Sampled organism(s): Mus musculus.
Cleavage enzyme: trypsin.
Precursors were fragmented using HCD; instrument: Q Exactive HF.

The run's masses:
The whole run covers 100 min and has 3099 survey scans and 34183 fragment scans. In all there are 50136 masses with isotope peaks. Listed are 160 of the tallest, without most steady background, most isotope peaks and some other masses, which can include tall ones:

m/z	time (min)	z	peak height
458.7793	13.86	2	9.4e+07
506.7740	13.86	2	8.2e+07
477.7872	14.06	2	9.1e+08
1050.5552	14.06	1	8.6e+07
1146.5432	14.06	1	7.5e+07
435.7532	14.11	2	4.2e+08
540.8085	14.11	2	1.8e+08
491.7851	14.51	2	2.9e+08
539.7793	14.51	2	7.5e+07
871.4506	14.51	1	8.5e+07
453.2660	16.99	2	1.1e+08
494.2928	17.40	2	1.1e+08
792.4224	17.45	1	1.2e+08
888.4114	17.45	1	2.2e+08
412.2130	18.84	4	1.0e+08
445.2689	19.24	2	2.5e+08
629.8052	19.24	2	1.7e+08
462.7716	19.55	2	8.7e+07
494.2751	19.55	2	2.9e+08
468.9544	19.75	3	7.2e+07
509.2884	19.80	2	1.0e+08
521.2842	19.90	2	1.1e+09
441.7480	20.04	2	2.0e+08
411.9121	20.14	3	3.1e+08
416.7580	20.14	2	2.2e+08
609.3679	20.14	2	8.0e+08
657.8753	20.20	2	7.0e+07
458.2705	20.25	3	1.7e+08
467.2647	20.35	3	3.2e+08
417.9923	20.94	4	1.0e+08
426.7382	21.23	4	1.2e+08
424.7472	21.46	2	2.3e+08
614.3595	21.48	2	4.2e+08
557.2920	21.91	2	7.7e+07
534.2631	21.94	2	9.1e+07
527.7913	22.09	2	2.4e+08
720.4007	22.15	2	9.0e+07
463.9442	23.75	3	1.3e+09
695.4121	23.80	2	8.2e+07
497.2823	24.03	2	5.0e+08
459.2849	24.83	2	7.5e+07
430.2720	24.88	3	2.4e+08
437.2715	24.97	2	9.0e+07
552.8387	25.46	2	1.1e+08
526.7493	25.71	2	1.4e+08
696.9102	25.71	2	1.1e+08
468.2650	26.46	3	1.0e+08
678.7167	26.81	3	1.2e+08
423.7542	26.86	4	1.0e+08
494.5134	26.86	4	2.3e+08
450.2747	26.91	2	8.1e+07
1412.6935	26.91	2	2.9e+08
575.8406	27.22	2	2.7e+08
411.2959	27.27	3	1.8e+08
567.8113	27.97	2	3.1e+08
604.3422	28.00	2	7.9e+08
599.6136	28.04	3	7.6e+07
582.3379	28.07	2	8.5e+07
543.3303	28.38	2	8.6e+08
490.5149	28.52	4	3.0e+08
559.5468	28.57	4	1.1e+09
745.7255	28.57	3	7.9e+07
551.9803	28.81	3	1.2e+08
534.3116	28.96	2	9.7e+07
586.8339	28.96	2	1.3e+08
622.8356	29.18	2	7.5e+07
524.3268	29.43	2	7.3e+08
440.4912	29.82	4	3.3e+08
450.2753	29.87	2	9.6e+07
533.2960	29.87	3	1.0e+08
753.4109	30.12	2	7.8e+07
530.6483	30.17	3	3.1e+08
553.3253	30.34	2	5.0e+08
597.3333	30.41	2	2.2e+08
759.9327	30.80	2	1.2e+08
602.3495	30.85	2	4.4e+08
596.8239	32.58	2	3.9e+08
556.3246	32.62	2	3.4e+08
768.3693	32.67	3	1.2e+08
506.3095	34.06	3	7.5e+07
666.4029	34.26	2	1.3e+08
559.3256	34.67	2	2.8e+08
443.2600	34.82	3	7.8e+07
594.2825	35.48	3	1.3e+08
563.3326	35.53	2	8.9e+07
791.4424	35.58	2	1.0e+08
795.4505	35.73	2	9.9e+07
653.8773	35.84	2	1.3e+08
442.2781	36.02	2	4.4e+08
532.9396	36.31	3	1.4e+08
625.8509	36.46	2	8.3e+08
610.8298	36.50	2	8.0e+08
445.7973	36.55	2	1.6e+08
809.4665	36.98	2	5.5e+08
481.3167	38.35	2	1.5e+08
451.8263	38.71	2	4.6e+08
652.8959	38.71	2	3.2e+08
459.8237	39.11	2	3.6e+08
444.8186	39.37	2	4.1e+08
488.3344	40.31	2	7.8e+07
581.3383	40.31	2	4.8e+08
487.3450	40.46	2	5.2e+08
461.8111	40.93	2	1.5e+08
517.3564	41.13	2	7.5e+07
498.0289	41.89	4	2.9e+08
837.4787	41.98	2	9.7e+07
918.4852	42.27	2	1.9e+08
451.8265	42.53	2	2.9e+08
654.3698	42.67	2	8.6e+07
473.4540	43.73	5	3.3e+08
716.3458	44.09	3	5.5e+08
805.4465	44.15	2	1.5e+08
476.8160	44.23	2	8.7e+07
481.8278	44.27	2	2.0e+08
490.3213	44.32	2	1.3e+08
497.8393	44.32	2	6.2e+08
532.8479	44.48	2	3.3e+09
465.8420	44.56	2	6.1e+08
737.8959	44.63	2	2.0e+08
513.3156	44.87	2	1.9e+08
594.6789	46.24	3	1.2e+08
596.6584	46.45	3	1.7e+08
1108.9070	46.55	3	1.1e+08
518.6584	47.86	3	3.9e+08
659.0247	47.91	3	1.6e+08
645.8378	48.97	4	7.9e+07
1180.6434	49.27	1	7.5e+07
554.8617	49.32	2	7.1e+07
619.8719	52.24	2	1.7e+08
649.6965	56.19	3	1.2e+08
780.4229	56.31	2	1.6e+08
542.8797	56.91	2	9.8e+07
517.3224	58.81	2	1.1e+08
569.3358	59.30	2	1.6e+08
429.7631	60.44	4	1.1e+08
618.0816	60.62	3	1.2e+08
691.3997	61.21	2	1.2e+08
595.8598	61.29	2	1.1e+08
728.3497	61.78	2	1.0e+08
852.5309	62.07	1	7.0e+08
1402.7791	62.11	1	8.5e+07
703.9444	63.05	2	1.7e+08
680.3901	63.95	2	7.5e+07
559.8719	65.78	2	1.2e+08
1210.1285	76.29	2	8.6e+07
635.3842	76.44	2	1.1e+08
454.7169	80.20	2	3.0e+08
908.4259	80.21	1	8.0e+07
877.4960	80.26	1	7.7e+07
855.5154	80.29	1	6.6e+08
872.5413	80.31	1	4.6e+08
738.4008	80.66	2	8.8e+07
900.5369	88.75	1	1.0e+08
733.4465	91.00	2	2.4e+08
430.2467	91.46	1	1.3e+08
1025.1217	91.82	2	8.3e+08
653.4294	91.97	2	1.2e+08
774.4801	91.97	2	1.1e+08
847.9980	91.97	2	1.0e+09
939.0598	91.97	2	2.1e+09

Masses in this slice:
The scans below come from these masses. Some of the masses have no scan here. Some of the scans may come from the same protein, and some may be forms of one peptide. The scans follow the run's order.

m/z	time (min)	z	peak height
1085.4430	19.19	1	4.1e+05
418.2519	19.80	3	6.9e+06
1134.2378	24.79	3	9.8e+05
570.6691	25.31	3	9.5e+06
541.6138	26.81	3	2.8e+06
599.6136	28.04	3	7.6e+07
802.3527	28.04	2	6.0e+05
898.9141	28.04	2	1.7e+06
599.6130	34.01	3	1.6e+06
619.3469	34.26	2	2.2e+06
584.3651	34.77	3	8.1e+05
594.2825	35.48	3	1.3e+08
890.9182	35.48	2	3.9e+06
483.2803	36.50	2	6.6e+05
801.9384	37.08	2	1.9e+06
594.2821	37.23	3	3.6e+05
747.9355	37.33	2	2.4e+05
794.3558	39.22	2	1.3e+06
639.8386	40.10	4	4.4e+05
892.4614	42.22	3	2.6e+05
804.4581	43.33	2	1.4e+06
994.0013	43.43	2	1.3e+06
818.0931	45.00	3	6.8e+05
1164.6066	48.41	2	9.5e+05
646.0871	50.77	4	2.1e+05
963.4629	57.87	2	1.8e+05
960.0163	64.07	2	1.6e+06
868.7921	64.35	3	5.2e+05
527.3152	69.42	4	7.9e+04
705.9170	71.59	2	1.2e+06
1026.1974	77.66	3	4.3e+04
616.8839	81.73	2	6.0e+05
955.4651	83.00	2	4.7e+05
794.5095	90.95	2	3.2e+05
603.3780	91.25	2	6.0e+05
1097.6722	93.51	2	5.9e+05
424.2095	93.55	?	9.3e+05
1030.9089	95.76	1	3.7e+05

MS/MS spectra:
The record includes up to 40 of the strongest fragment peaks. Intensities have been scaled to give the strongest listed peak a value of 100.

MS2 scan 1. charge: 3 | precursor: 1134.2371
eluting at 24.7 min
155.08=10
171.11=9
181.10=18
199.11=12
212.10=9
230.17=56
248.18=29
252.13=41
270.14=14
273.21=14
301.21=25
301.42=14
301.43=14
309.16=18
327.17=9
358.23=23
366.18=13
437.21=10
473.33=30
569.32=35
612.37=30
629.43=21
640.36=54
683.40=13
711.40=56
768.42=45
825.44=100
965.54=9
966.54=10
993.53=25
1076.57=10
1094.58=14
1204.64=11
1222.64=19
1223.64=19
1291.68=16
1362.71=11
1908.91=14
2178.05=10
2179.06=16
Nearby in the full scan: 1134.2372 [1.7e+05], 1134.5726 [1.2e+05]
Ranking:
1) (tmt)-AGPNAAGGPATQPTAGGGSGSGSASGSASSGERPK(tmt) with an M+1 precursor | good
Ions assigned:
y2 +PK(tmt) 473.33
y3 +R 629.43
y10 1204.64
y11 +S 1291.68
y12 +A 1362.71
y20 1908.91
y23 +PTA 2178.05
b1 +(tmt)-A 301.21
b2 +G 358.23
b4 +PN 569.32
b5 +A 640.36
b6 +A 711.40
b7 +G 768.42
b8 +G 825.44
b10 +PA 993.53
b11 +T 1094.58
b12 +Q 1222.64
b11-H2O 1076.57
a1 273.21
a5 612.37
a6 683.40
a10 965.54
internal GP 155.08
internal PT-CO 171.11
internal PT-H2O 181.10
internal PT 199.11
internal PN 212.10
internal PAT-H2O 252.13
internal PAT 270.14
internal TQP-H2O 309.16
internal TQP 327.17
intact tag 230.17
a10 iso1 966.54
b12 iso1 1223.64
y23 iso1 2179.06

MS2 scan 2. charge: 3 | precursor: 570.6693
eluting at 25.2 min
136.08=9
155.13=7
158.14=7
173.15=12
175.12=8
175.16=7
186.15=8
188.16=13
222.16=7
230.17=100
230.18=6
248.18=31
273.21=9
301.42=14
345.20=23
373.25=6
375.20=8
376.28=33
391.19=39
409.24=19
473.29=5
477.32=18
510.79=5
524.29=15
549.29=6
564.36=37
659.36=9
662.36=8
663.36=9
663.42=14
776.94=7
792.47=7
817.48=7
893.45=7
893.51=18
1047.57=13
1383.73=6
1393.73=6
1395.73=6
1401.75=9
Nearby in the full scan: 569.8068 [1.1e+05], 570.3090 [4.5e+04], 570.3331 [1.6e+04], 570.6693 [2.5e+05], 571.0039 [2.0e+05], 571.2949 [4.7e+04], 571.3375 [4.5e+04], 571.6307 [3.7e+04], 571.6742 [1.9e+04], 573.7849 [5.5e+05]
Ranking:
1) (tmt)-DK(tmt)DTEVSTK(tmt) | firm
Ions assigned:
y1 +K(tmt) 376.28
y2 +T 477.32
y3 +S 564.36
y4 +V 663.42
y5 +E 792.47
y6 +T 893.51
b1 +(tmt)-D 345.20
b3 +K(tmt)D 817.48
b3^2 409.24
b5 +TE 1047.57
b5^2 524.29
b8-NH3^2 659.36
intact tag 230.17

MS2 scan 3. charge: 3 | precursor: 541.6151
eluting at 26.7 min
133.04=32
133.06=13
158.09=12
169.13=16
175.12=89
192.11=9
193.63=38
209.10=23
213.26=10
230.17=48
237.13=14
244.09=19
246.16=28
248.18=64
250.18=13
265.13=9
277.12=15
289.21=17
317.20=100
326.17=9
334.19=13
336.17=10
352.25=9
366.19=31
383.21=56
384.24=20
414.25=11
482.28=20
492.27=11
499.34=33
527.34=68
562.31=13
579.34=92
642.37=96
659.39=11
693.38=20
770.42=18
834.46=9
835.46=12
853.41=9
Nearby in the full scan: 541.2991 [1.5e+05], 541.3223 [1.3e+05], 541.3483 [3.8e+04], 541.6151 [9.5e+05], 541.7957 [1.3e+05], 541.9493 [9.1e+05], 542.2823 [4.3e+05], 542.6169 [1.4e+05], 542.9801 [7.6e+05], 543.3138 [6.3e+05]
Ranking:
1) (tmt)-SPIDQC(cam)NPVHAR | firm
Ions assigned:
y1 +R 175.12
y2 +A 246.16
y3 +H 383.21
y3^2 192.11
y4 +V 482.28
y5 +P 579.34
y6 +N 693.38
y7 +C(cam) 853.41
b1 +(tmt)-S 317.20
b2 +P 414.25
b3 +I 527.34
b4 +D 642.37
b5 +Q 770.42
y1-NH3 158.09
y3-NH3 366.19
y5-NH3 562.31
a1 289.21
a3 499.34
internal HA 209.10
internal VH 237.13
internal DQ 244.09
internal PID 326.17
internal PVH 334.19
imm(C(cam)) 133.04
intact tag 230.17

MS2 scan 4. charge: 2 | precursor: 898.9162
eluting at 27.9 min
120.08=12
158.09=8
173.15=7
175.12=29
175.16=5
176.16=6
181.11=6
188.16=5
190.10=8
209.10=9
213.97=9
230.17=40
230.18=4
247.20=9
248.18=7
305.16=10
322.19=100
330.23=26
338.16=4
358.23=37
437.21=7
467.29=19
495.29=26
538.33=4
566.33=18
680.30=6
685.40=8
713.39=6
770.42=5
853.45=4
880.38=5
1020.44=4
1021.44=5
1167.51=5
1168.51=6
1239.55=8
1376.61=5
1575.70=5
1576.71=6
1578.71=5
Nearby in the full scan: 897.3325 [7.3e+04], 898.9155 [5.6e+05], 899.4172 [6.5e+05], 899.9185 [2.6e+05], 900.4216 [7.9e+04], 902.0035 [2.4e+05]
Ranking:
1) (tmt)-QHAFGM(ox)AENEDFR | firm
Ions assigned:
y1 +R 175.12
y2 +F 322.19
y3 +D 437.21
y5 +NE 680.30
y7 +AE 880.38
b1 +(tmt)-Q 358.23
b2 +H 495.29
b3 +A 566.33
b4 +F 713.39
b5 +G 770.42
y1-NH3 158.09
y2-NH3 305.16
y9-CH4SO 1020.44
y10-CH4SO 1167.51
b6-CH4SO 853.45
a1 330.23
a2 467.29
a3 538.33
a4 685.40
internal HA-CO 181.11
internal HA 209.10
imm(F) 120.08
intact tag 230.17
y9-CH4SO iso1 1021.44
y10-CH4SO iso1 1168.51

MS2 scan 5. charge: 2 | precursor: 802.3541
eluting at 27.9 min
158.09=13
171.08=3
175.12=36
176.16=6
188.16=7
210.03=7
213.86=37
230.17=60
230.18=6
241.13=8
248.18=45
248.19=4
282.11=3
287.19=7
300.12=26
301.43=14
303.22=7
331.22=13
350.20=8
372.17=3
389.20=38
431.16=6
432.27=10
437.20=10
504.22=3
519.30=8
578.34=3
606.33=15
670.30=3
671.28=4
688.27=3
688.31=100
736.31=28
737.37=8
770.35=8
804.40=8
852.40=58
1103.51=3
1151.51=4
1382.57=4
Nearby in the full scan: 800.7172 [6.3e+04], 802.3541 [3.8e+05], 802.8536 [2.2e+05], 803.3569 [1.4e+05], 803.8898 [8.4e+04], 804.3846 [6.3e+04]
Ranking:
1) (tmt)-TTSSMDPSDM(ox)MR | tentative
2) (tmt)-TTSSMDPSDMM(ox)R | tentative
Same sequence; the site is what is uncertain.
Ions assigned under the best match:
y1 +R 175.12
b1 +(tmt)-T 331.22
b2 +T 432.27
b3 +S 519.30
b4 +S 606.33
b5 +M 737.37
b6 +D 852.40
b9 +PSD 1151.51
y1-NH3 158.09
y3-CH4SO 389.20
y4-CH4SO 504.22
y6-CH4SO 688.31
a1 303.22
a4 578.34
precursor-CH4SO^2 770.35
internal DPS-H2O 282.11
internal DPS 300.12
internal SMDP 431.16
intact tag 230.17

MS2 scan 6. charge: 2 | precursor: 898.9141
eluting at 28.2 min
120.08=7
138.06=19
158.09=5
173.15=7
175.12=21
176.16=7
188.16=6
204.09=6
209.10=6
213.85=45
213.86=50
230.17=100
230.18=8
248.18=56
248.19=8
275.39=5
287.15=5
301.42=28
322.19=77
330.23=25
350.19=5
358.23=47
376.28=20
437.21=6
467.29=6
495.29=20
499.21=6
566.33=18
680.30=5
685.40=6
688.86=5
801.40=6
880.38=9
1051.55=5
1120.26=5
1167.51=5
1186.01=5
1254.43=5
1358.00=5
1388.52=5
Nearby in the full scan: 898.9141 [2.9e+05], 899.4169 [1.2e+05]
The same precursor as scan 4 and at about the same time. The peaks in common include scan 4's b1, b2, b3, y1, y2, y3, y5 and y7.
Ranking:
1) (tmt)-QHAFGM(ox)AENEDFR | firm
Ions assigned:
y1 +R 175.12
y2 +F 322.19
y3 +D 437.21
y5 +NE 680.30
y7 +AE 880.38
b1 +(tmt)-Q 358.23
b2 +H 495.29
b3 +A 566.33
y1-NH3 158.09
y10-CH4SO 1167.51
a1 330.23
a2 467.29
imm(F) 120.08
intact tag 230.17

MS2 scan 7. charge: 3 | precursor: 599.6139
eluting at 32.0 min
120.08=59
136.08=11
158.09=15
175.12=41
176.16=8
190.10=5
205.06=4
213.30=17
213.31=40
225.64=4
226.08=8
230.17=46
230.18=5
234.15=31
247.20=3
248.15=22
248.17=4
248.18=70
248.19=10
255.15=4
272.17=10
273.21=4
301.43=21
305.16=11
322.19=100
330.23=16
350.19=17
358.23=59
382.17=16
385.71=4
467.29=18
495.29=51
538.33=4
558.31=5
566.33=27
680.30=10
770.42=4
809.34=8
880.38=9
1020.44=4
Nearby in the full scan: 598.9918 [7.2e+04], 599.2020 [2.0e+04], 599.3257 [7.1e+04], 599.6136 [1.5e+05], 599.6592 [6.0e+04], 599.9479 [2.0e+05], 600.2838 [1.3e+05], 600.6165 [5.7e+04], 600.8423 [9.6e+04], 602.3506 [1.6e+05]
Same neutral mass as scan 4, at another charge, but 4 min later. Shared peaks include scan 4's b1, b2, b3, b5, y1, y2, y5 and y7.
Ranking:
1) (tmt)-QHAFGM(ox)AENEDFR | firm
Ions assigned:
y1 +R 175.12
y2 +F 322.19
y5 +NED 680.30
y6 +E 809.34
y7 +A 880.38
b1 +(tmt)-Q 358.23
b2 +H 495.29
b2^2 248.15
b3 +A 566.33
b5 +FG 770.42
b5^2 385.71
y1-NH3 158.09
y2-NH3 305.16
y9-CH4SO 1020.44
a1 330.23
a2 467.29
a3 538.33
internal GM(ox) 205.06
imm(F) 120.08
intact tag 230.17

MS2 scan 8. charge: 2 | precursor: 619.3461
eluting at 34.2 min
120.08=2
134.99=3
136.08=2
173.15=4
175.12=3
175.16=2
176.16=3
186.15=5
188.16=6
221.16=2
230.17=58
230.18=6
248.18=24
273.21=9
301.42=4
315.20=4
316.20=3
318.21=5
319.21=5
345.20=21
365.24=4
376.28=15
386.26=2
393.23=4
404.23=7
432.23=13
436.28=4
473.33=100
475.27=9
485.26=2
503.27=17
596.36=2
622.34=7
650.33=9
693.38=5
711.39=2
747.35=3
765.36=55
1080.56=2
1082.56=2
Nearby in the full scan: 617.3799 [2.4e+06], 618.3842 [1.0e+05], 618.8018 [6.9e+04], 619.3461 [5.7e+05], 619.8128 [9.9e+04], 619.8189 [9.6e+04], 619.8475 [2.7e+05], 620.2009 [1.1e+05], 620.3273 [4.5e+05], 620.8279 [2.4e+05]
Ranking:
1) (tmt)-DSAFDPK(tmt) | firm
Ions assigned:
y1 +K(tmt) 376.28
y2 +P 473.33
b1 +(tmt)-D 345.20
b2 +S 432.23
b3 +A 503.27
b4 +F 650.33
b5 +D 765.36
b3-H2O 485.26
b5-H2O 747.35
a2 404.23
a3 475.27
a4 622.34
imm(F) 120.08
intact tag 230.17

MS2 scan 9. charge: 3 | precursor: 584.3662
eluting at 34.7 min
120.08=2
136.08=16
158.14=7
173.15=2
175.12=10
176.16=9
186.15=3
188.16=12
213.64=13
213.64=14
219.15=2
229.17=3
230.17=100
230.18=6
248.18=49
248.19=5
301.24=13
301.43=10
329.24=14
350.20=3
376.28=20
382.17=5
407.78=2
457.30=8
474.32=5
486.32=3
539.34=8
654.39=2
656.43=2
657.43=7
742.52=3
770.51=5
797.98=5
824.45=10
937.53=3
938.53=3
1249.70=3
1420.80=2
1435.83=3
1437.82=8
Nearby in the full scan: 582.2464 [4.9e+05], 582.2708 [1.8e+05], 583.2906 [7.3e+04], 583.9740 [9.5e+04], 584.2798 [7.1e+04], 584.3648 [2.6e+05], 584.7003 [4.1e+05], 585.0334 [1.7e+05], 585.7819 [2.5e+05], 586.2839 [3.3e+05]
Ranking:
1) (tmt)-VQK(tmt)IGNNYK(tmt) | firm
Ions assigned:
y1 +K(tmt) 376.28
y2 +Y 539.34
y5 +GNN 824.45
y6 +I 937.53
b1 +(tmt)-V 329.24
b2 +Q 457.30
b3^2 +K(tmt) 407.78
a1 301.24
internal QK(tmt)IG 656.43
imm(Y) 136.08
intact tag 230.17
y6 iso1 938.53

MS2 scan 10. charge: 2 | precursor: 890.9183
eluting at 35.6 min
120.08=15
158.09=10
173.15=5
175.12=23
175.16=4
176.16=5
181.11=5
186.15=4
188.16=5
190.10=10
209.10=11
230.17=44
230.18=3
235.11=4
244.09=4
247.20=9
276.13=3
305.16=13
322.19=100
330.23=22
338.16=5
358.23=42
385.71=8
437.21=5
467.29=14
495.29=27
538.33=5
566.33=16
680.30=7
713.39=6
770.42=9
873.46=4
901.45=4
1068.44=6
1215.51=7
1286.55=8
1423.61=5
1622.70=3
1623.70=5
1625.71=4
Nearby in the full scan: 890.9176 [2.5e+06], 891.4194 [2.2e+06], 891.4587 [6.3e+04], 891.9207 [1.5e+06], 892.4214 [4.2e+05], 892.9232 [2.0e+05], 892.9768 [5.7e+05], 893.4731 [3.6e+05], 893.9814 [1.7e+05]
Relative to scan 6, this peptide measures about 15.99 Da lighter. Recurring here: that scan's b1, b2, b3, y1, y2, y3 and y5.
Ranking:
1) (tmt)-QHAFGMAENEDFR | firm
Ions assigned:
y1 +R 175.12
y2 +F 322.19
y3 +D 437.21
y5 +NE 680.30
y9 1068.44
y10 +F 1215.51
y11 +A 1286.55
y12 +H 1423.61
b1 +(tmt)-Q 358.23
b2 +H 495.29
b3 +A 566.33
b4 +F 713.39
b5 +G 770.42
b6 +M 901.45
y1-NH3 158.09
y2-NH3 305.16
a1 330.23
a2 467.29
a3 538.33
a6 873.46
internal HA-CO 181.11
internal HA 209.10
internal EN 244.09
internal AFG 276.13
imm(F) 120.08
intact tag 230.17

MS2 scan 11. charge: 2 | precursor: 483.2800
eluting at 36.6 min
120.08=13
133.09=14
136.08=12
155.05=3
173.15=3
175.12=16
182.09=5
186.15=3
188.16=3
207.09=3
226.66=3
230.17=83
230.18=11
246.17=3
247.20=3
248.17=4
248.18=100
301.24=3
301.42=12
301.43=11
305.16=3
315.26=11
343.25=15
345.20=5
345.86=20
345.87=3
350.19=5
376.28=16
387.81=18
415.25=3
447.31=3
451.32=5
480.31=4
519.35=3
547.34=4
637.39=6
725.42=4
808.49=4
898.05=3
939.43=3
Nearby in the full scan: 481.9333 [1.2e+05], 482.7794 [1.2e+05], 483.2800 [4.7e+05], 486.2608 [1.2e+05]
Ranking: unidentified

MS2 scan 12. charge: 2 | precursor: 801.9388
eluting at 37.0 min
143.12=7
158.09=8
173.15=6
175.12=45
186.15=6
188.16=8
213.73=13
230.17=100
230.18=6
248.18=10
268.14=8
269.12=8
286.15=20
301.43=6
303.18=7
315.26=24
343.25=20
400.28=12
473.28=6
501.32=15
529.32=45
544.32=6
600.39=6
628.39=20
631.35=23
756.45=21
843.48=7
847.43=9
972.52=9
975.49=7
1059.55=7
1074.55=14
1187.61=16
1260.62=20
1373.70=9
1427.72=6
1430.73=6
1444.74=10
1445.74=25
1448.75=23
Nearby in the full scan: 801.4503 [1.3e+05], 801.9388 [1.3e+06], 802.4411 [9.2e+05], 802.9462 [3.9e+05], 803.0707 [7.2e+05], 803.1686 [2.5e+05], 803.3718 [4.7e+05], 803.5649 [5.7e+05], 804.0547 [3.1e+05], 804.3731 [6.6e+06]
Ranking:
1) (tmt)-LGEVQSESAGIQR | firm
Ions assigned:
y1 +R 175.12
y2 +Q 303.18
y4 +GI 473.28
y5 +A 544.32
y6 +S 631.35
y8 +SE 847.43
y9 +Q 975.49
y10 +V 1074.55
y12 +GE 1260.62
b1 +(tmt)-L 343.25
b2 +G 400.28
b3 +E 529.32
b4 +V 628.39
b5 +Q 756.45
b6 +S 843.48
b7 +E 972.52
b8 +S 1059.55
b10 +AG 1187.61
y1-NH3 158.09
y2-NH3 286.15
a1 315.26
a3 501.32
a4 600.39
intact tag 230.17

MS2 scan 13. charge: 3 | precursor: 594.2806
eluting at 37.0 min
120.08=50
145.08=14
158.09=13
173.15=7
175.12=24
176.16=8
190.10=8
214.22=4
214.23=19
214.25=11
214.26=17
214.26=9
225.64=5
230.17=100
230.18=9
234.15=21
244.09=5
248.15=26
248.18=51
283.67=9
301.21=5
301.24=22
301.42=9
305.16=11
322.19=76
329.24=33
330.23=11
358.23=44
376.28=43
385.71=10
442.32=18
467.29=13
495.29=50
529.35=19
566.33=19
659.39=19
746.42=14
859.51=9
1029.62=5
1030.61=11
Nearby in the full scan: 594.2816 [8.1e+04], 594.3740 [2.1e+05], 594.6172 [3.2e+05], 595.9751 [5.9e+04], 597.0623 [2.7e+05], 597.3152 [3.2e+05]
Same neutral mass as scan 10, in a different charge state. Recurring here: that scan's b1, b2, b3, y1 and y2.
Ranking:
1) (tmt)-QHAFGMAENEDFR | firm
Ions assigned:
y1 +R 175.12
y2 +F 322.19
b1 +(tmt)-Q 358.23
b2 +H 495.29
b2^2 248.15
b3 +A 566.33
b3^2 283.67
b5^2 +FG 385.71
y1-NH3 158.09
y2-NH3 305.16
a1 330.23
a2 467.29
internal EN 244.09
imm(F) 120.08
intact tag 230.17

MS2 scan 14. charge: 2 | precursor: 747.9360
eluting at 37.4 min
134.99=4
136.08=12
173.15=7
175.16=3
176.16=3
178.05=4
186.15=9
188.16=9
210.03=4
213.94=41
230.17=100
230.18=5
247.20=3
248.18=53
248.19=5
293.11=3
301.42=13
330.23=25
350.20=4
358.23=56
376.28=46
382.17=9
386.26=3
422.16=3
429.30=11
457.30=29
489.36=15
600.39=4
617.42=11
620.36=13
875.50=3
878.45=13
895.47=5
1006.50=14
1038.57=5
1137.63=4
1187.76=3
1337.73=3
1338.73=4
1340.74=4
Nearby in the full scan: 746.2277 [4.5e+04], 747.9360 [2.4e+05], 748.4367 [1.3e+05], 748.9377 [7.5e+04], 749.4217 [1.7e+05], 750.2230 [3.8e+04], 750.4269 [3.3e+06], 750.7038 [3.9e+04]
Ranking:
1) (tmt)-QVYEEQIK(tmt) | firm
Ions assigned:
y1 +K(tmt) 376.28
y2 +I 489.36
y3 +Q 617.42
y5 +EE 875.50
y6 +Y 1038.57
y7 +V 1137.63
b1 +(tmt)-Q 358.23
b2 +V 457.30
b3 +Y 620.36
b5 +EE 878.45
b6 +Q 1006.50
y3-NH3 600.39
a1 330.23
a2 429.30
internal YE 293.11
internal YEE 422.16
imm(Y) 136.08
intact tag 230.17

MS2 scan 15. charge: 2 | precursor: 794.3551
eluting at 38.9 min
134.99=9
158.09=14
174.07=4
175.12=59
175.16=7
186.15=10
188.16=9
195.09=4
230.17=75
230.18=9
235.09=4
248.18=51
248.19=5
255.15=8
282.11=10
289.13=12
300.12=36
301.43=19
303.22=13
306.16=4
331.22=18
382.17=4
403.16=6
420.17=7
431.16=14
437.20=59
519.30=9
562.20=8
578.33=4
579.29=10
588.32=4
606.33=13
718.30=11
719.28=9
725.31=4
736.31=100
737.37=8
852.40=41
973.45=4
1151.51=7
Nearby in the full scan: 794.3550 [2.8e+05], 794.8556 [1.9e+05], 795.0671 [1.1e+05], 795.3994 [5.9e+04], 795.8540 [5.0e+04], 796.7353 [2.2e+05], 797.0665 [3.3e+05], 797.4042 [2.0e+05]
Ranking:
1) (tmt)-TTSSMDPSDMMR | firm
Ions assigned:
y1 +R 175.12
y2 +M 306.16
y3 +M 437.20
y6 +PSD 736.31
b1 +(tmt)-T 331.22
b3 +TS 519.30
b4 +S 606.33
b5 +M 737.37
b6 +D 852.40
b9 +PSD 1151.51
y1-NH3 158.09
y2-NH3 289.13
y3-NH3 420.17
y6-H2O 718.30
y6-NH3 719.28
b4-H2O 588.32
a1 303.22
a4 578.33
internal DPS-H2O 282.11
internal DPS 300.12
internal SMDP 431.16
internal PSDMM 562.20
intact tag 230.17

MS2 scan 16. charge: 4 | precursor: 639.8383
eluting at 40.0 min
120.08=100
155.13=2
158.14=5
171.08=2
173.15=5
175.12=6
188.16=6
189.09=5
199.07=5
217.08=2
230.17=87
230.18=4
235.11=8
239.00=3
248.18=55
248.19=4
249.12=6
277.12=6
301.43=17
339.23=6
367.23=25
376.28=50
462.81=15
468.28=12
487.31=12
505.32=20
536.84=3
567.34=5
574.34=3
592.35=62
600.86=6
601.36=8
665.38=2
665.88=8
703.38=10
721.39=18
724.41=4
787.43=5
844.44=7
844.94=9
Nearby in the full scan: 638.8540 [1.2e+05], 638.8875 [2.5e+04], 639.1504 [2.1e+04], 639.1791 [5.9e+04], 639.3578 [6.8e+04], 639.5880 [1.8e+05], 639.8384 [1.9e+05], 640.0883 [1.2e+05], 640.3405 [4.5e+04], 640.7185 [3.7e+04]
Ranking:
1) (tmt)-HTVK(tmt)FEEQDDFESEK(tmt) with an M+1 precursor | firm
Ions assigned:
y1 +K(tmt) 376.28
y2 +E 505.32
y3 +S 592.35
y4 +E 721.39
b1 +(tmt)-H 367.23
b2 +T 468.28
b3 +V 567.34
b4^2 +K(tmt) 462.81
b6^2 +FE 600.86
b7^2 +E 665.38
b10^2 +QDD 844.44
y2-H2O 487.31
y3-H2O 574.34
y4-H2O 703.38
a1 339.23
internal ES-CO 189.09
internal ES-H2O 199.07
internal ES 217.08
internal FE-CO 249.12
internal FE 277.12
imm(F) 120.08
intact tag 230.17
b6^2 iso1 601.36
b7^2 iso1 665.88
b10^2 iso1 844.94

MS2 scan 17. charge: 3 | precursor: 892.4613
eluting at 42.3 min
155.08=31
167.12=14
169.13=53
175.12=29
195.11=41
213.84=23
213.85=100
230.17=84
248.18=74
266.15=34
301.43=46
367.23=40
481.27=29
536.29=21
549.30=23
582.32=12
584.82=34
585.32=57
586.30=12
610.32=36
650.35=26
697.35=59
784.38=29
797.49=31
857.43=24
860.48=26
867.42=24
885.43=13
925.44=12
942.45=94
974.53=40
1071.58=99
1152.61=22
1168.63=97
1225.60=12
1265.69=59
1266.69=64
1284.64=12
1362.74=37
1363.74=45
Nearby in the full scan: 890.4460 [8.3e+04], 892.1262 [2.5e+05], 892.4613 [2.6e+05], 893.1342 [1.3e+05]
Ranking:
1) (tmt)-HNESSTGPVSSPPPPGGPLTLSSSR with an M+1 precursor | firm
Ions assigned:
y1 +R 175.12
y5 549.30
y6 +T 650.35
y8 +PL 860.48
y10 +GG 974.53
y11 +P 1071.58
y11^2 536.29
y12 +P 1168.63
y12^2 584.82
y13 +P 1265.69
y14 +P 1362.74
b1 +(tmt)-H 367.23
b2 +N 481.27
b3 +E 610.32
b4 +S 697.35
b5 +S 784.38
b6 +T 885.43
b7 +G 942.45
b10 +PVS 1225.60
y5-H2O^2 266.15
b6-H2O 867.42
a3 582.32
a6 857.43
internal GP 155.08
internal PP-CO 167.12
internal PP 195.11
intact tag 230.17
y12^2 iso1 585.32
y13 iso1 1266.69
y14 iso1 1363.74

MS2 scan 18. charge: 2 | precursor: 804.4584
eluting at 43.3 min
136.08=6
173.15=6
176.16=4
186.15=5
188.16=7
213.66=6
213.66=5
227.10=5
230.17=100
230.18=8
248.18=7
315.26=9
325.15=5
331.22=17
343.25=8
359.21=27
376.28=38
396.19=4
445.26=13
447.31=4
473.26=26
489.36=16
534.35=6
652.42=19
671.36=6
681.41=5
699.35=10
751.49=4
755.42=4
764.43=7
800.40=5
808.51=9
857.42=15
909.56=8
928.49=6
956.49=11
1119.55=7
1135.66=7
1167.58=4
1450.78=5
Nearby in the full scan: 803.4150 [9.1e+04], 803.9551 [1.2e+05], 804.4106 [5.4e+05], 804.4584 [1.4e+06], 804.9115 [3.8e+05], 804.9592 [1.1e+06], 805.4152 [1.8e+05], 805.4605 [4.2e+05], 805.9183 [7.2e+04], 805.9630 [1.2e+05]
Ranking:
1) (tmt)-ENPETGVYIK(tmt) | firm
Ions assigned:
y1 +K(tmt) 376.28
y2 +I 489.36
y3 +Y 652.42
y4 +V 751.49
y5 +G 808.51
y6 +T 909.56
y8 +PE 1135.66
b1 +(tmt)-E 359.21
b2 +N 473.26
b4 +PE 699.35
b5 +T 800.40
b6 +G 857.42
b7 +V 956.49
b8 +Y 1119.55
a1 331.22
a2 445.26
a4 671.36
a7 928.49
internal PE 227.10
imm(Y) 136.08
intact tag 230.17

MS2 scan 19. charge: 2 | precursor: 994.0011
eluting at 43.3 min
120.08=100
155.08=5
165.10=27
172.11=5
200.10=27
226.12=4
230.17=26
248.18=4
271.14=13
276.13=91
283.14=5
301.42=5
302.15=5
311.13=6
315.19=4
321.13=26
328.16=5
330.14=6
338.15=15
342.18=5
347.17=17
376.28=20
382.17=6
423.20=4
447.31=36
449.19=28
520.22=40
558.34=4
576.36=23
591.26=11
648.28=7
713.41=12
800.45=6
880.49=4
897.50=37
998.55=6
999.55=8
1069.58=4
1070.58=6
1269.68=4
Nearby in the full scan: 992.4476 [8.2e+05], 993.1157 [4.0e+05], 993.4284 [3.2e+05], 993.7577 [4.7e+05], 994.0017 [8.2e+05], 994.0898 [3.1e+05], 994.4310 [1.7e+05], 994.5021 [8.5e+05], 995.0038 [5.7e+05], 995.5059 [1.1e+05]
Ranking:
1) (ac)-MFQAAGAAQATPSHEAK(tmt) | firm
Ions assigned:
y1 +K(tmt) 376.28
y2 +A 447.31
y3 +E 576.36
y4 +H 713.41
y5 +S 800.45
y6 +P 897.50
y7 +T 998.55
y8 +A 1069.58
b2 +(ac)-MF 321.13
b3 +Q 449.19
b4 +A 520.22
b5 +A 591.26
b6 +G 648.28
y3-H2O 558.34
internal QA-CO 172.11
internal QA 200.10
internal QAA 271.14
internal FQ 276.13
internal QAAG 328.16
internal AAQA 342.18
internal FQA 347.17
internal TPSH 423.20
imm(F) 120.08
intact tag 230.17
y7 iso1 999.55

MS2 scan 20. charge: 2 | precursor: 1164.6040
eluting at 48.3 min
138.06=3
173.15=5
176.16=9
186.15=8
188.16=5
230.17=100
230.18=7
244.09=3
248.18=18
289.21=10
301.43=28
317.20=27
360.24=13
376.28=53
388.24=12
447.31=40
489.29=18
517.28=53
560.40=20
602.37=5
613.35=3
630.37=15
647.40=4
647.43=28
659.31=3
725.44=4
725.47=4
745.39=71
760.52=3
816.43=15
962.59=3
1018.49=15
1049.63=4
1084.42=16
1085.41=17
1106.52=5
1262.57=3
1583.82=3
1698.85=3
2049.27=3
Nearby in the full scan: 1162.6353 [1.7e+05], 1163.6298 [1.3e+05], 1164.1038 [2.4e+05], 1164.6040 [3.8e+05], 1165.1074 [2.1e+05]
Ranking:
1) (tmt)-SAELDASDSSSSSNLSLAK(tmt) with an M+1 precursor | tentative
2) (tmt)-SAELDASDSSSSSN(deam)LSLAK(tmt) | speculative
Either deamidation, or the instrument picked a heavier isotope.
Ions assigned under the best match:
y1 +K(tmt) 376.28
y2 +A 447.31
y3 +L 560.40
y4 +S 647.43
y5 +L 760.52
b1 +(tmt)-S 317.20
b2 +A 388.24
b3 +E 517.28
b4 +L 630.37
b5 +D 745.39
b6 +A 816.43
b8 +SD 1018.49
a1 289.21
a2 360.24
a3 489.29
a4 602.37
intact tag 230.17

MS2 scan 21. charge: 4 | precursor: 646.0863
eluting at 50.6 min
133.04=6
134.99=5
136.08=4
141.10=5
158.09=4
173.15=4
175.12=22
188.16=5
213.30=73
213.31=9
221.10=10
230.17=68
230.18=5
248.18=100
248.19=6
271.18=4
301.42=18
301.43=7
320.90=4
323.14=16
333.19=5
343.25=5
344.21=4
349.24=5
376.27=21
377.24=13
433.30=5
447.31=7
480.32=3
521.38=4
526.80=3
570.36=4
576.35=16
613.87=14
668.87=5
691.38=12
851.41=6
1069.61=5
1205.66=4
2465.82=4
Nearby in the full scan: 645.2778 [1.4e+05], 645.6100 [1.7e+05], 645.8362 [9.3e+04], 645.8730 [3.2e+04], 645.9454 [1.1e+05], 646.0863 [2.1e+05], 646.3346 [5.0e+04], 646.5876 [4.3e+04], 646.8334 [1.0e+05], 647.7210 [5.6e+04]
Ranking: no reliable match

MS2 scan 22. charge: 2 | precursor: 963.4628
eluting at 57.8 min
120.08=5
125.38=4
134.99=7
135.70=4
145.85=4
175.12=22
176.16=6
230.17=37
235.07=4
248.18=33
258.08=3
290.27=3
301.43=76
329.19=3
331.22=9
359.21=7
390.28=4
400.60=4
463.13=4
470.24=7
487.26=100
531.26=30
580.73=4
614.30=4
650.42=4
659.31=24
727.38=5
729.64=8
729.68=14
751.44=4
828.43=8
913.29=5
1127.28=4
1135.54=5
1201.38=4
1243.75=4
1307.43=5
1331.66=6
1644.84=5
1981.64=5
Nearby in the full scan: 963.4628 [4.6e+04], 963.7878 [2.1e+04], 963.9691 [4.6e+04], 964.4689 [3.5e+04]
Ranking:
1) (tmt)-EGDM(ox)LTLFDGDGPSAR | good
Ions assigned:
y1 +R 175.12
y5 487.26
y7 +GD 659.31
y11 1135.54
b1 +(tmt)-E 359.21
b3 +GD 531.26
y5-NH3 470.24
y13-CH4SO 1331.66
b4-CH4SO 614.30
b5-CH4SO 727.38
b6-CH4SO 828.43
a1 331.22
imm(F) 120.08
intact tag 230.17

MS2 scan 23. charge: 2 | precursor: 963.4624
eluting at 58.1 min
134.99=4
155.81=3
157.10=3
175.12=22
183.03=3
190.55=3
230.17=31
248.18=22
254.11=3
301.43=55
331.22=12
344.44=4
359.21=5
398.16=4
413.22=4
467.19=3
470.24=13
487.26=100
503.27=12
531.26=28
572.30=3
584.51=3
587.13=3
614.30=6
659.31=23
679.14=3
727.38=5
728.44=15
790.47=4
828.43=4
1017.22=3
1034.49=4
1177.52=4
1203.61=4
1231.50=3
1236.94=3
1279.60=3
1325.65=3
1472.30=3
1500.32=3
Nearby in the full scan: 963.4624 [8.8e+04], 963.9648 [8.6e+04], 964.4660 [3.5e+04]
Same precursor as scan 22 and at about the same time. The peaks in common include that scan's b1, b3, y1, y5 and y7.
Ranking:
1) (tmt)-EGDM(ox)LTLFDGDGPSAR | good
Ions assigned:
y1 +R 175.12
y5 487.26
y7 +GD 659.31
y10 +LFD 1034.49
b1 +(tmt)-E 359.21
b3 +GD 531.26
y4-NH3 413.22
y5-NH3 470.24
b4-CH4SO 614.30
b5-CH4SO 727.38
b6-CH4SO 828.43
b9-CH4SO 1203.61
a1 331.22
a3 503.27
intact tag 230.17

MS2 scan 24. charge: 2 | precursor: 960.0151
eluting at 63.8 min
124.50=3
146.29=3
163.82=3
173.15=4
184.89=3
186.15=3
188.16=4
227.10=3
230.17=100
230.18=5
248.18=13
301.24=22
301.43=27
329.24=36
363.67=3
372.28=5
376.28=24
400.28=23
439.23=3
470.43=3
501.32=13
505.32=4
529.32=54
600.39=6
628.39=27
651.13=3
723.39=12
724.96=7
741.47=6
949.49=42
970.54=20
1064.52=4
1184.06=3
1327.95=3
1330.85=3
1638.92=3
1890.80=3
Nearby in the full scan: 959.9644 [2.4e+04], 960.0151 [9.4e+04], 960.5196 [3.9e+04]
Ranking:
1) (tmt)-VAEVLNDPESMEK(tmt) | firm
Ions assigned:
y1 +K(tmt) 376.28
y2 +E 505.32
y4 +SM 723.39
y6 +PE 949.49
y7 +D 1064.52
b1 +(tmt)-V 329.24
b2 +A 400.28
b3 +E 529.32
b4 +V 628.39
b5 +L 741.47
b7 +ND 970.54
a1 301.24
a2 372.28
a3 501.32
a4 600.39
internal PE 227.10
intact tag 230.17

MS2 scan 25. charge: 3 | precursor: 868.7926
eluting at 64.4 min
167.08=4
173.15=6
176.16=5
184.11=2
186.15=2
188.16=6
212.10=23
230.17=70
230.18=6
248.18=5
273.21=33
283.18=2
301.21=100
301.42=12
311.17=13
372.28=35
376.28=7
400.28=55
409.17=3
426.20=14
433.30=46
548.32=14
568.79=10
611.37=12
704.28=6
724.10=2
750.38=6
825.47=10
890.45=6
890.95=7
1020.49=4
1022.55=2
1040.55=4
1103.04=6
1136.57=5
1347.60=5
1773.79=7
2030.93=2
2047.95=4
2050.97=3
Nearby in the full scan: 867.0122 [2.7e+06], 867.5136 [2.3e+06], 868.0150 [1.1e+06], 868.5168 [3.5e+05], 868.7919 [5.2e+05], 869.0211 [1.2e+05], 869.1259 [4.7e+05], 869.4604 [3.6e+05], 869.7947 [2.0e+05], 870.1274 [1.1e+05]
Ranking:
1) (tmt)-AVPNVDAGSIISDTERSDDGK(tmt) | firm
Ions assigned:
y1 +K(tmt) 376.28
y2 +G 433.30
y3 +D 548.32
y5 +SD 750.38
y8 +TER 1136.57
y8^2 568.79
y15^2 890.45
y19^2 1103.04
b1 +(tmt)-A 301.21
b2 +V 400.28
b4 +PN 611.37
b6 +VD 825.47
b9 +AGS 1040.55
b9-H2O 1022.55
a1 273.21
a2 372.28
internal PN-CO 184.11
internal PN 212.10
internal VPN 311.17
internal PNVD 426.20
intact tag 230.17
y15^2 iso1 890.95

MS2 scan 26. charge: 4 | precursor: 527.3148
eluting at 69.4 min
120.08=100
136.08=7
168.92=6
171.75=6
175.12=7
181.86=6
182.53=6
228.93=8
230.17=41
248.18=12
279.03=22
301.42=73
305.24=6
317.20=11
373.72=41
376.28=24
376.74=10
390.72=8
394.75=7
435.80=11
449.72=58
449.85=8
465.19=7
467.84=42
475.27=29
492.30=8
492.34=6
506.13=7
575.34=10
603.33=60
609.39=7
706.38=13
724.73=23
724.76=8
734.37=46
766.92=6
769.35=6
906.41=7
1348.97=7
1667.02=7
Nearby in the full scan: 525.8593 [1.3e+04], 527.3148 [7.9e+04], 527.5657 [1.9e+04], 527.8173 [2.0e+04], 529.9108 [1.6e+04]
Ranking:
1) (tmt)-SASQMFELIHK(tmt)K(tmt) | firm
Ions assigned:
y1 +K(tmt) 376.28
y3^2 +HK(tmt) 435.80
y4^2 +I 492.34
b1 +(tmt)-S 317.20
b3 +AS 475.27
b4 +Q 603.33
b5 +M 734.37
a4 575.34
a5 706.38
imm(F) 120.08
intact tag 230.17

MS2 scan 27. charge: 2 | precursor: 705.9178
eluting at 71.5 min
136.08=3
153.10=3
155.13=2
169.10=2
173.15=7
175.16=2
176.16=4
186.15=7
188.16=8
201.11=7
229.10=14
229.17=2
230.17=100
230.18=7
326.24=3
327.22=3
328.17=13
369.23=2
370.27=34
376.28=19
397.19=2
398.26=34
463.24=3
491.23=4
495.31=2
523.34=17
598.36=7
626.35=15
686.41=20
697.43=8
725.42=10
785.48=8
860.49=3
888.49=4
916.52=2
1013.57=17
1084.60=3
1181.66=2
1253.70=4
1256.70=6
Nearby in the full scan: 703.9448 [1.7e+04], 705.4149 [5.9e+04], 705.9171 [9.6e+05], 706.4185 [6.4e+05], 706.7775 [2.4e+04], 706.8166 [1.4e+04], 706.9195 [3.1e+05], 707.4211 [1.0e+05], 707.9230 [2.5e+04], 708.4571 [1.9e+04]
Ranking:
1) (tmt)-PAPMVYFK(tmt) | firm
Ions assigned:
y1 +K(tmt) 376.28
y2 +F 523.34
y3 +Y 686.41
y4 +V 785.48
y5 +M 916.52
y6 +P 1013.57
y7 +A 1084.60
b1 +(tmt)-P 327.22
b2 +A 398.26
b3 +P 495.31
b4 +M 626.35
b5 +V 725.42
b6 +Y 888.49
a2 370.27
a4 598.36
a5 697.43
a6 860.49
internal AP 169.10
internal PM-CO 201.11
internal PM 229.10
internal PMV 328.17
internal PMVY 491.23
imm(Y) 136.08
intact tag 230.17

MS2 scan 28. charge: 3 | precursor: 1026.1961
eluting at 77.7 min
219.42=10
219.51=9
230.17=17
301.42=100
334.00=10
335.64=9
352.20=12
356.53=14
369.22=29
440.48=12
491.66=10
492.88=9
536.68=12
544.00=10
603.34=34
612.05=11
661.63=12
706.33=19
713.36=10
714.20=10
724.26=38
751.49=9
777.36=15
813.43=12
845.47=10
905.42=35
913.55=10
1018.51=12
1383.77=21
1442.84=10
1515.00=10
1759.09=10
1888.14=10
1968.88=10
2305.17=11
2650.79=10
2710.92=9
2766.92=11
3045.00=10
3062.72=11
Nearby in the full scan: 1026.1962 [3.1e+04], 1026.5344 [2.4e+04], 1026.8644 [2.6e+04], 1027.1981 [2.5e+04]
Ranking:
1) (tmt)-EAM(ox)EAQIQNFGQTPSQLLIEPHPPR | good
Ions assigned:
y3 +PPR 369.22
y5 +PH 603.34
y12 1383.77
b4 706.33
b5 +A 777.36
b6 +Q 905.42
b7 +I 1018.51
y3-NH3 352.20
b5-CH4SO 713.36
intact tag 230.17

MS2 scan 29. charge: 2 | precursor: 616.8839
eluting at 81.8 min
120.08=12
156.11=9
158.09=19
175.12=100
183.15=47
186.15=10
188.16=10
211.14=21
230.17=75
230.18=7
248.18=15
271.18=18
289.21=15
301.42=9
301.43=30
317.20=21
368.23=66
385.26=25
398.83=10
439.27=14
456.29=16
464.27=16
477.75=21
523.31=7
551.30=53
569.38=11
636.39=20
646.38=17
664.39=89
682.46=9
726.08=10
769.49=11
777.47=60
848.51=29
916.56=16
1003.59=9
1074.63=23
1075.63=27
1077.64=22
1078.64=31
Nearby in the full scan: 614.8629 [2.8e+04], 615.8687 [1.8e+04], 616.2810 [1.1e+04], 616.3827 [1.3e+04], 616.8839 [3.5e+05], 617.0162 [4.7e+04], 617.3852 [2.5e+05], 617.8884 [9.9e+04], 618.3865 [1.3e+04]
Ranking:
1) (tmt)-SFSLLAPIR | firm
Ions assigned:
y1 +R 175.12
y3 +PI 385.26
y4 +A 456.29
y5 +L 569.38
y6 +L 682.46
y7 +S 769.49
y8 +F 916.56
b1 +(tmt)-S 317.20
b2 +F 464.27
b3 +S 551.30
b4 +L 664.39
b5 +L 777.47
b6 +A 848.51
y1-NH3 158.09
y2-NH3 271.18
y3-NH3 368.23
y4-NH3 439.27
b4-H2O 646.38
a1 289.21
a3 523.31
a4 636.39
internal PI-CO 183.15
internal PI 211.14
imm(F) 120.08
intact tag 230.17

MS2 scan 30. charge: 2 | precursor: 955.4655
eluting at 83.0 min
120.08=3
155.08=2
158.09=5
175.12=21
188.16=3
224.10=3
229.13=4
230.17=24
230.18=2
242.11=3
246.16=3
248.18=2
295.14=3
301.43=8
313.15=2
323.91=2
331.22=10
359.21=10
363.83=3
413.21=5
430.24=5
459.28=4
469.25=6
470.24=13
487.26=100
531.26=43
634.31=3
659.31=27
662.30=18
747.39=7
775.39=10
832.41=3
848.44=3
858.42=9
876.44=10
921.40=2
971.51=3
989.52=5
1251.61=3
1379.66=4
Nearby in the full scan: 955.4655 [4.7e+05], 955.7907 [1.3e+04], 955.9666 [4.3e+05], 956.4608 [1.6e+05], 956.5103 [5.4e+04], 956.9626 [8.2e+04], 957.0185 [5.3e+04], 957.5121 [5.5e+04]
Relative to scan 23, this peptide measures about 15.99 Da lighter. The peaks in common include that scan's b1, b3, y1, y5 and y7.
Ranking:
1) (tmt)-EGDMLTLFDGDGPSAR | firm
Ions assigned:
y1 +R 175.12
y2 +A 246.16
y4 +PS 430.24
y5 +G 487.26
y7 +GD 659.31
y9 +FD 921.40
y13 1379.66
b1 +(tmt)-E 359.21
b3 +GD 531.26
b4 +M 662.30
b5 +L 775.39
b6 +T 876.44
b7 +L 989.52
b9 +FD 1251.61
y1-NH3 158.09
y2-NH3 229.13
y4-NH3 413.21
y5-H2O 469.25
y5-NH3 470.24
b6-H2O 858.42
b7-H2O 971.51
a1 331.22
a4 634.31
a5 747.39
a6 848.44
internal GP 155.08
internal GPS-H2O 224.10
internal GPS 242.11
internal GPSA 313.15
imm(F) 120.08
intact tag 230.17

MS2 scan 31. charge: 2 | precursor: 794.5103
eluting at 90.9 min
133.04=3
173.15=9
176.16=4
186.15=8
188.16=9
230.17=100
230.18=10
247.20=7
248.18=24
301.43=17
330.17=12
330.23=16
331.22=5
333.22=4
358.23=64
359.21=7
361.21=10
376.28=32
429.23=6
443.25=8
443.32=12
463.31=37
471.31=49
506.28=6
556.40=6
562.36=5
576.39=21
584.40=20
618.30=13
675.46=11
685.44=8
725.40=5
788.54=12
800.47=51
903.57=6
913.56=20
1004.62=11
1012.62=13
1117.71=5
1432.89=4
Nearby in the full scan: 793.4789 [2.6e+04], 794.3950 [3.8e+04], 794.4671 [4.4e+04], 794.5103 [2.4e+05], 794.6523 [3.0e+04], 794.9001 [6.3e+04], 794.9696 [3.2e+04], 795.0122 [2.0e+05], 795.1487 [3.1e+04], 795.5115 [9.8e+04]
Ranking:
1) (tmt)-QLITDLVISK(tmt) | firm
Ions assigned:
y1 +K(tmt) 376.28
y2 +S 463.31
y3 +I 576.39
y4 +V 675.46
y5 +L 788.54
y6 +D 903.57
y7 +T 1004.62
y8 +I 1117.71
b1 +(tmt)-Q 358.23
b2 +L 471.31
b3 +I 584.40
b4 +T 685.44
b5 +D 800.47
b6 +L 913.56
b7 +V 1012.62
a1 330.23
a2 443.32
a3 556.40
internal ITD 330.17
internal TDLV 429.23
internal LITD 443.25
intact tag 230.17

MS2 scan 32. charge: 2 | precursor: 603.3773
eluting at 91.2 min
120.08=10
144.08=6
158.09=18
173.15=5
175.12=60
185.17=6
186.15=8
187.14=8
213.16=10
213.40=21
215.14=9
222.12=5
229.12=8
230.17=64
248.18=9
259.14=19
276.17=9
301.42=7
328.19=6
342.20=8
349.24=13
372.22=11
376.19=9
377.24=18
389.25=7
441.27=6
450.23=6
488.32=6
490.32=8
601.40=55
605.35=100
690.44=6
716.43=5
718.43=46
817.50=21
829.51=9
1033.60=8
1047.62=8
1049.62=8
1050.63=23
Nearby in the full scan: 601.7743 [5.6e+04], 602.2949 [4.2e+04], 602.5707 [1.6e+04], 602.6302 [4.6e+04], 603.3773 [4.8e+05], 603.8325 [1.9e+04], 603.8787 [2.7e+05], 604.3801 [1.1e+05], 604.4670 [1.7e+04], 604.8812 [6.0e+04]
Ranking:
1) (tmt)-FLDIVLTR | firm
Ions assigned:
y1 +R 175.12
y2 +T 276.17
y3 +L 389.25
y4 +V 488.32
y5 +I 601.40
y6 +D 716.43
y7 +L 829.51
b1 +(tmt)-F 377.24
b2 +L 490.32
b3 +D 605.35
b4 +I 718.43
b5 +V 817.50
y1-NH3 158.09
y2-NH3 259.14
y3-NH3 372.22
a1 349.24
a4 690.44
internal IV-CO 185.17
internal LT-CO 187.14
internal IV 213.16
internal LT 215.14
internal LD 229.12
internal DIV 328.19
internal LDI 342.20
internal LDIV 441.27
imm(F) 120.08
intact tag 230.17

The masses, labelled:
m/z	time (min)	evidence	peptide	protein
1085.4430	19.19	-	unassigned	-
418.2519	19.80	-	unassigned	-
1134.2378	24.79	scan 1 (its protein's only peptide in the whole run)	(tmt)-AGPNAAGGPATQPTAGGGSGSGSASGSASSGERPK(tmt) with an M+1 precursor	Kif3c (rests on one peptide)
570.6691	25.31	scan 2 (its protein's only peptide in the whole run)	(tmt)-DK(tmt)DTEVSTK(tmt)	Rtn1 (rests on one peptide)
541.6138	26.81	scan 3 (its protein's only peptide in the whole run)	(tmt)-SPIDQC(cam)NPVHAR	Cnih3 (rests on one peptide)
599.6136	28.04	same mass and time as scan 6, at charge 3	(tmt)-QHAFGM(ox)AENEDFR	Syn2
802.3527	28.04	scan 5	(tmt)-TTSSMDPSDM(ox)MR (site uncertain)	Mark3
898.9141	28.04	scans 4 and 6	(tmt)-QHAFGM(ox)AENEDFR	Syn2
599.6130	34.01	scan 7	(tmt)-QHAFGM(ox)AENEDFR	Syn2
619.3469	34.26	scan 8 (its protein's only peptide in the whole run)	(tmt)-DSAFDPK(tmt)	Myl4 (rests on one peptide)
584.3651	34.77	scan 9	(tmt)-VQK(tmt)IGNNYK(tmt)	Syn2
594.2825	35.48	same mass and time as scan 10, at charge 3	(tmt)-QHAFGMAENEDFR	Syn2
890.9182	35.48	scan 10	(tmt)-QHAFGMAENEDFR	Syn2
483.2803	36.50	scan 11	unassigned	-
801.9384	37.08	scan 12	(tmt)-LGEVQSESAGIQR	Plekha5
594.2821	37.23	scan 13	(tmt)-QHAFGMAENEDFR	Syn2
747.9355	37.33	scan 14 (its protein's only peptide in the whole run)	(tmt)-QVYEEQIK(tmt)	Arhgap25 (rests on one peptide)
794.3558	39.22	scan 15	(tmt)-TTSSMDPSDMMR	Mark3
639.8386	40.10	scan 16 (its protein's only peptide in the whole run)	(tmt)-HTVK(tmt)FEEQDDFESEK(tmt) with an M+1 precursor	Osbpl8 (rests on one peptide)
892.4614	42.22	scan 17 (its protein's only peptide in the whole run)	(tmt)-HNESSTGPVSSPPPPGGPLTLSSSR with an M+1 precursor	Daam2 (rests on one peptide)
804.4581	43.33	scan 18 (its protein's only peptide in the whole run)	(tmt)-ENPETGVYIK(tmt)	Kif3c (rests on one peptide)
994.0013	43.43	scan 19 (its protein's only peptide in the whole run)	(ac)-MFQAAGAAQATPSHEAK(tmt)	Limd2 (rests on one peptide)
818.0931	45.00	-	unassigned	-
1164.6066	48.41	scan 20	(tmt)-SAELDASDSSSSSNLSLAK(tmt) with an M+1 precursor (only a guess)	Mark3, if the peptide is right
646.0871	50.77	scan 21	unassigned	-
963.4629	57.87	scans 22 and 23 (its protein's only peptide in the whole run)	(tmt)-EGDM(ox)LTLFDGDGPSAR	Sez6l2 (rests on one peptide)
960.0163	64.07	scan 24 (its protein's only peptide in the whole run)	(tmt)-VAEVLNDPESMEK(tmt)	Klc1 (rests on one peptide)
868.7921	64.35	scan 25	(tmt)-AVPNVDAGSIISDTERSDDGK(tmt)	Nbea
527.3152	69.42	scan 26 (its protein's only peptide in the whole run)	(tmt)-SASQMFELIHK(tmt)K(tmt)	Daam2 (rests on one peptide)
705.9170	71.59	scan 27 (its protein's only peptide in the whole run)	(tmt)-PAPMVYFK(tmt)	Igsf21 (rests on one peptide)
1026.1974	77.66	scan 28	(tmt)-EAM(ox)EAQIQNFGQTPSQLLIEPHPPR	Nbea
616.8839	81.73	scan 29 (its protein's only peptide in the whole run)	(tmt)-SFSLLAPIR	Inpp5e (rests on one peptide)
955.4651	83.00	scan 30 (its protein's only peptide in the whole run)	(tmt)-EGDMLTLFDGDGPSAR	Sez6l2 (rests on one peptide)
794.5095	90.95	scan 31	(tmt)-QLITDLVISK(tmt)	Syn2
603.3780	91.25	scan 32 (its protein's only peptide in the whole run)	(tmt)-FLDIVLTR	Frem2 (rests on one peptide)
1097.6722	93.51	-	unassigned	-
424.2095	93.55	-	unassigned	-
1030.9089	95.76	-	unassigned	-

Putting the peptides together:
- Scans 1 and 18: 2 peptides of Kinesin-like protein KIF3C (Kif3c, O35066). These scans cover residues 169-178 and 256-290 of its 796 residues.
- Scans 4, 6, 7, 9, 10, 13 and 31: 3 peptides of Synapsin-2 (Syn2, Q64332). These scans cover residues 188-200, 317-325 and 405-414 of its 586 residues.
- Scans 17 and 26: 2 peptides of Disheveled-associated activator of morphogenesis 2 (Daam2, Q80U19). These scans cover residues 355-366 and 511-535 of its 1115 residues.
- Scans 25 and 28: 2 peptides of Neurobeachin (Nbea, Q9EPN1). These scans cover residues 1241-1261 and 2529-2553 of its 2936 residues.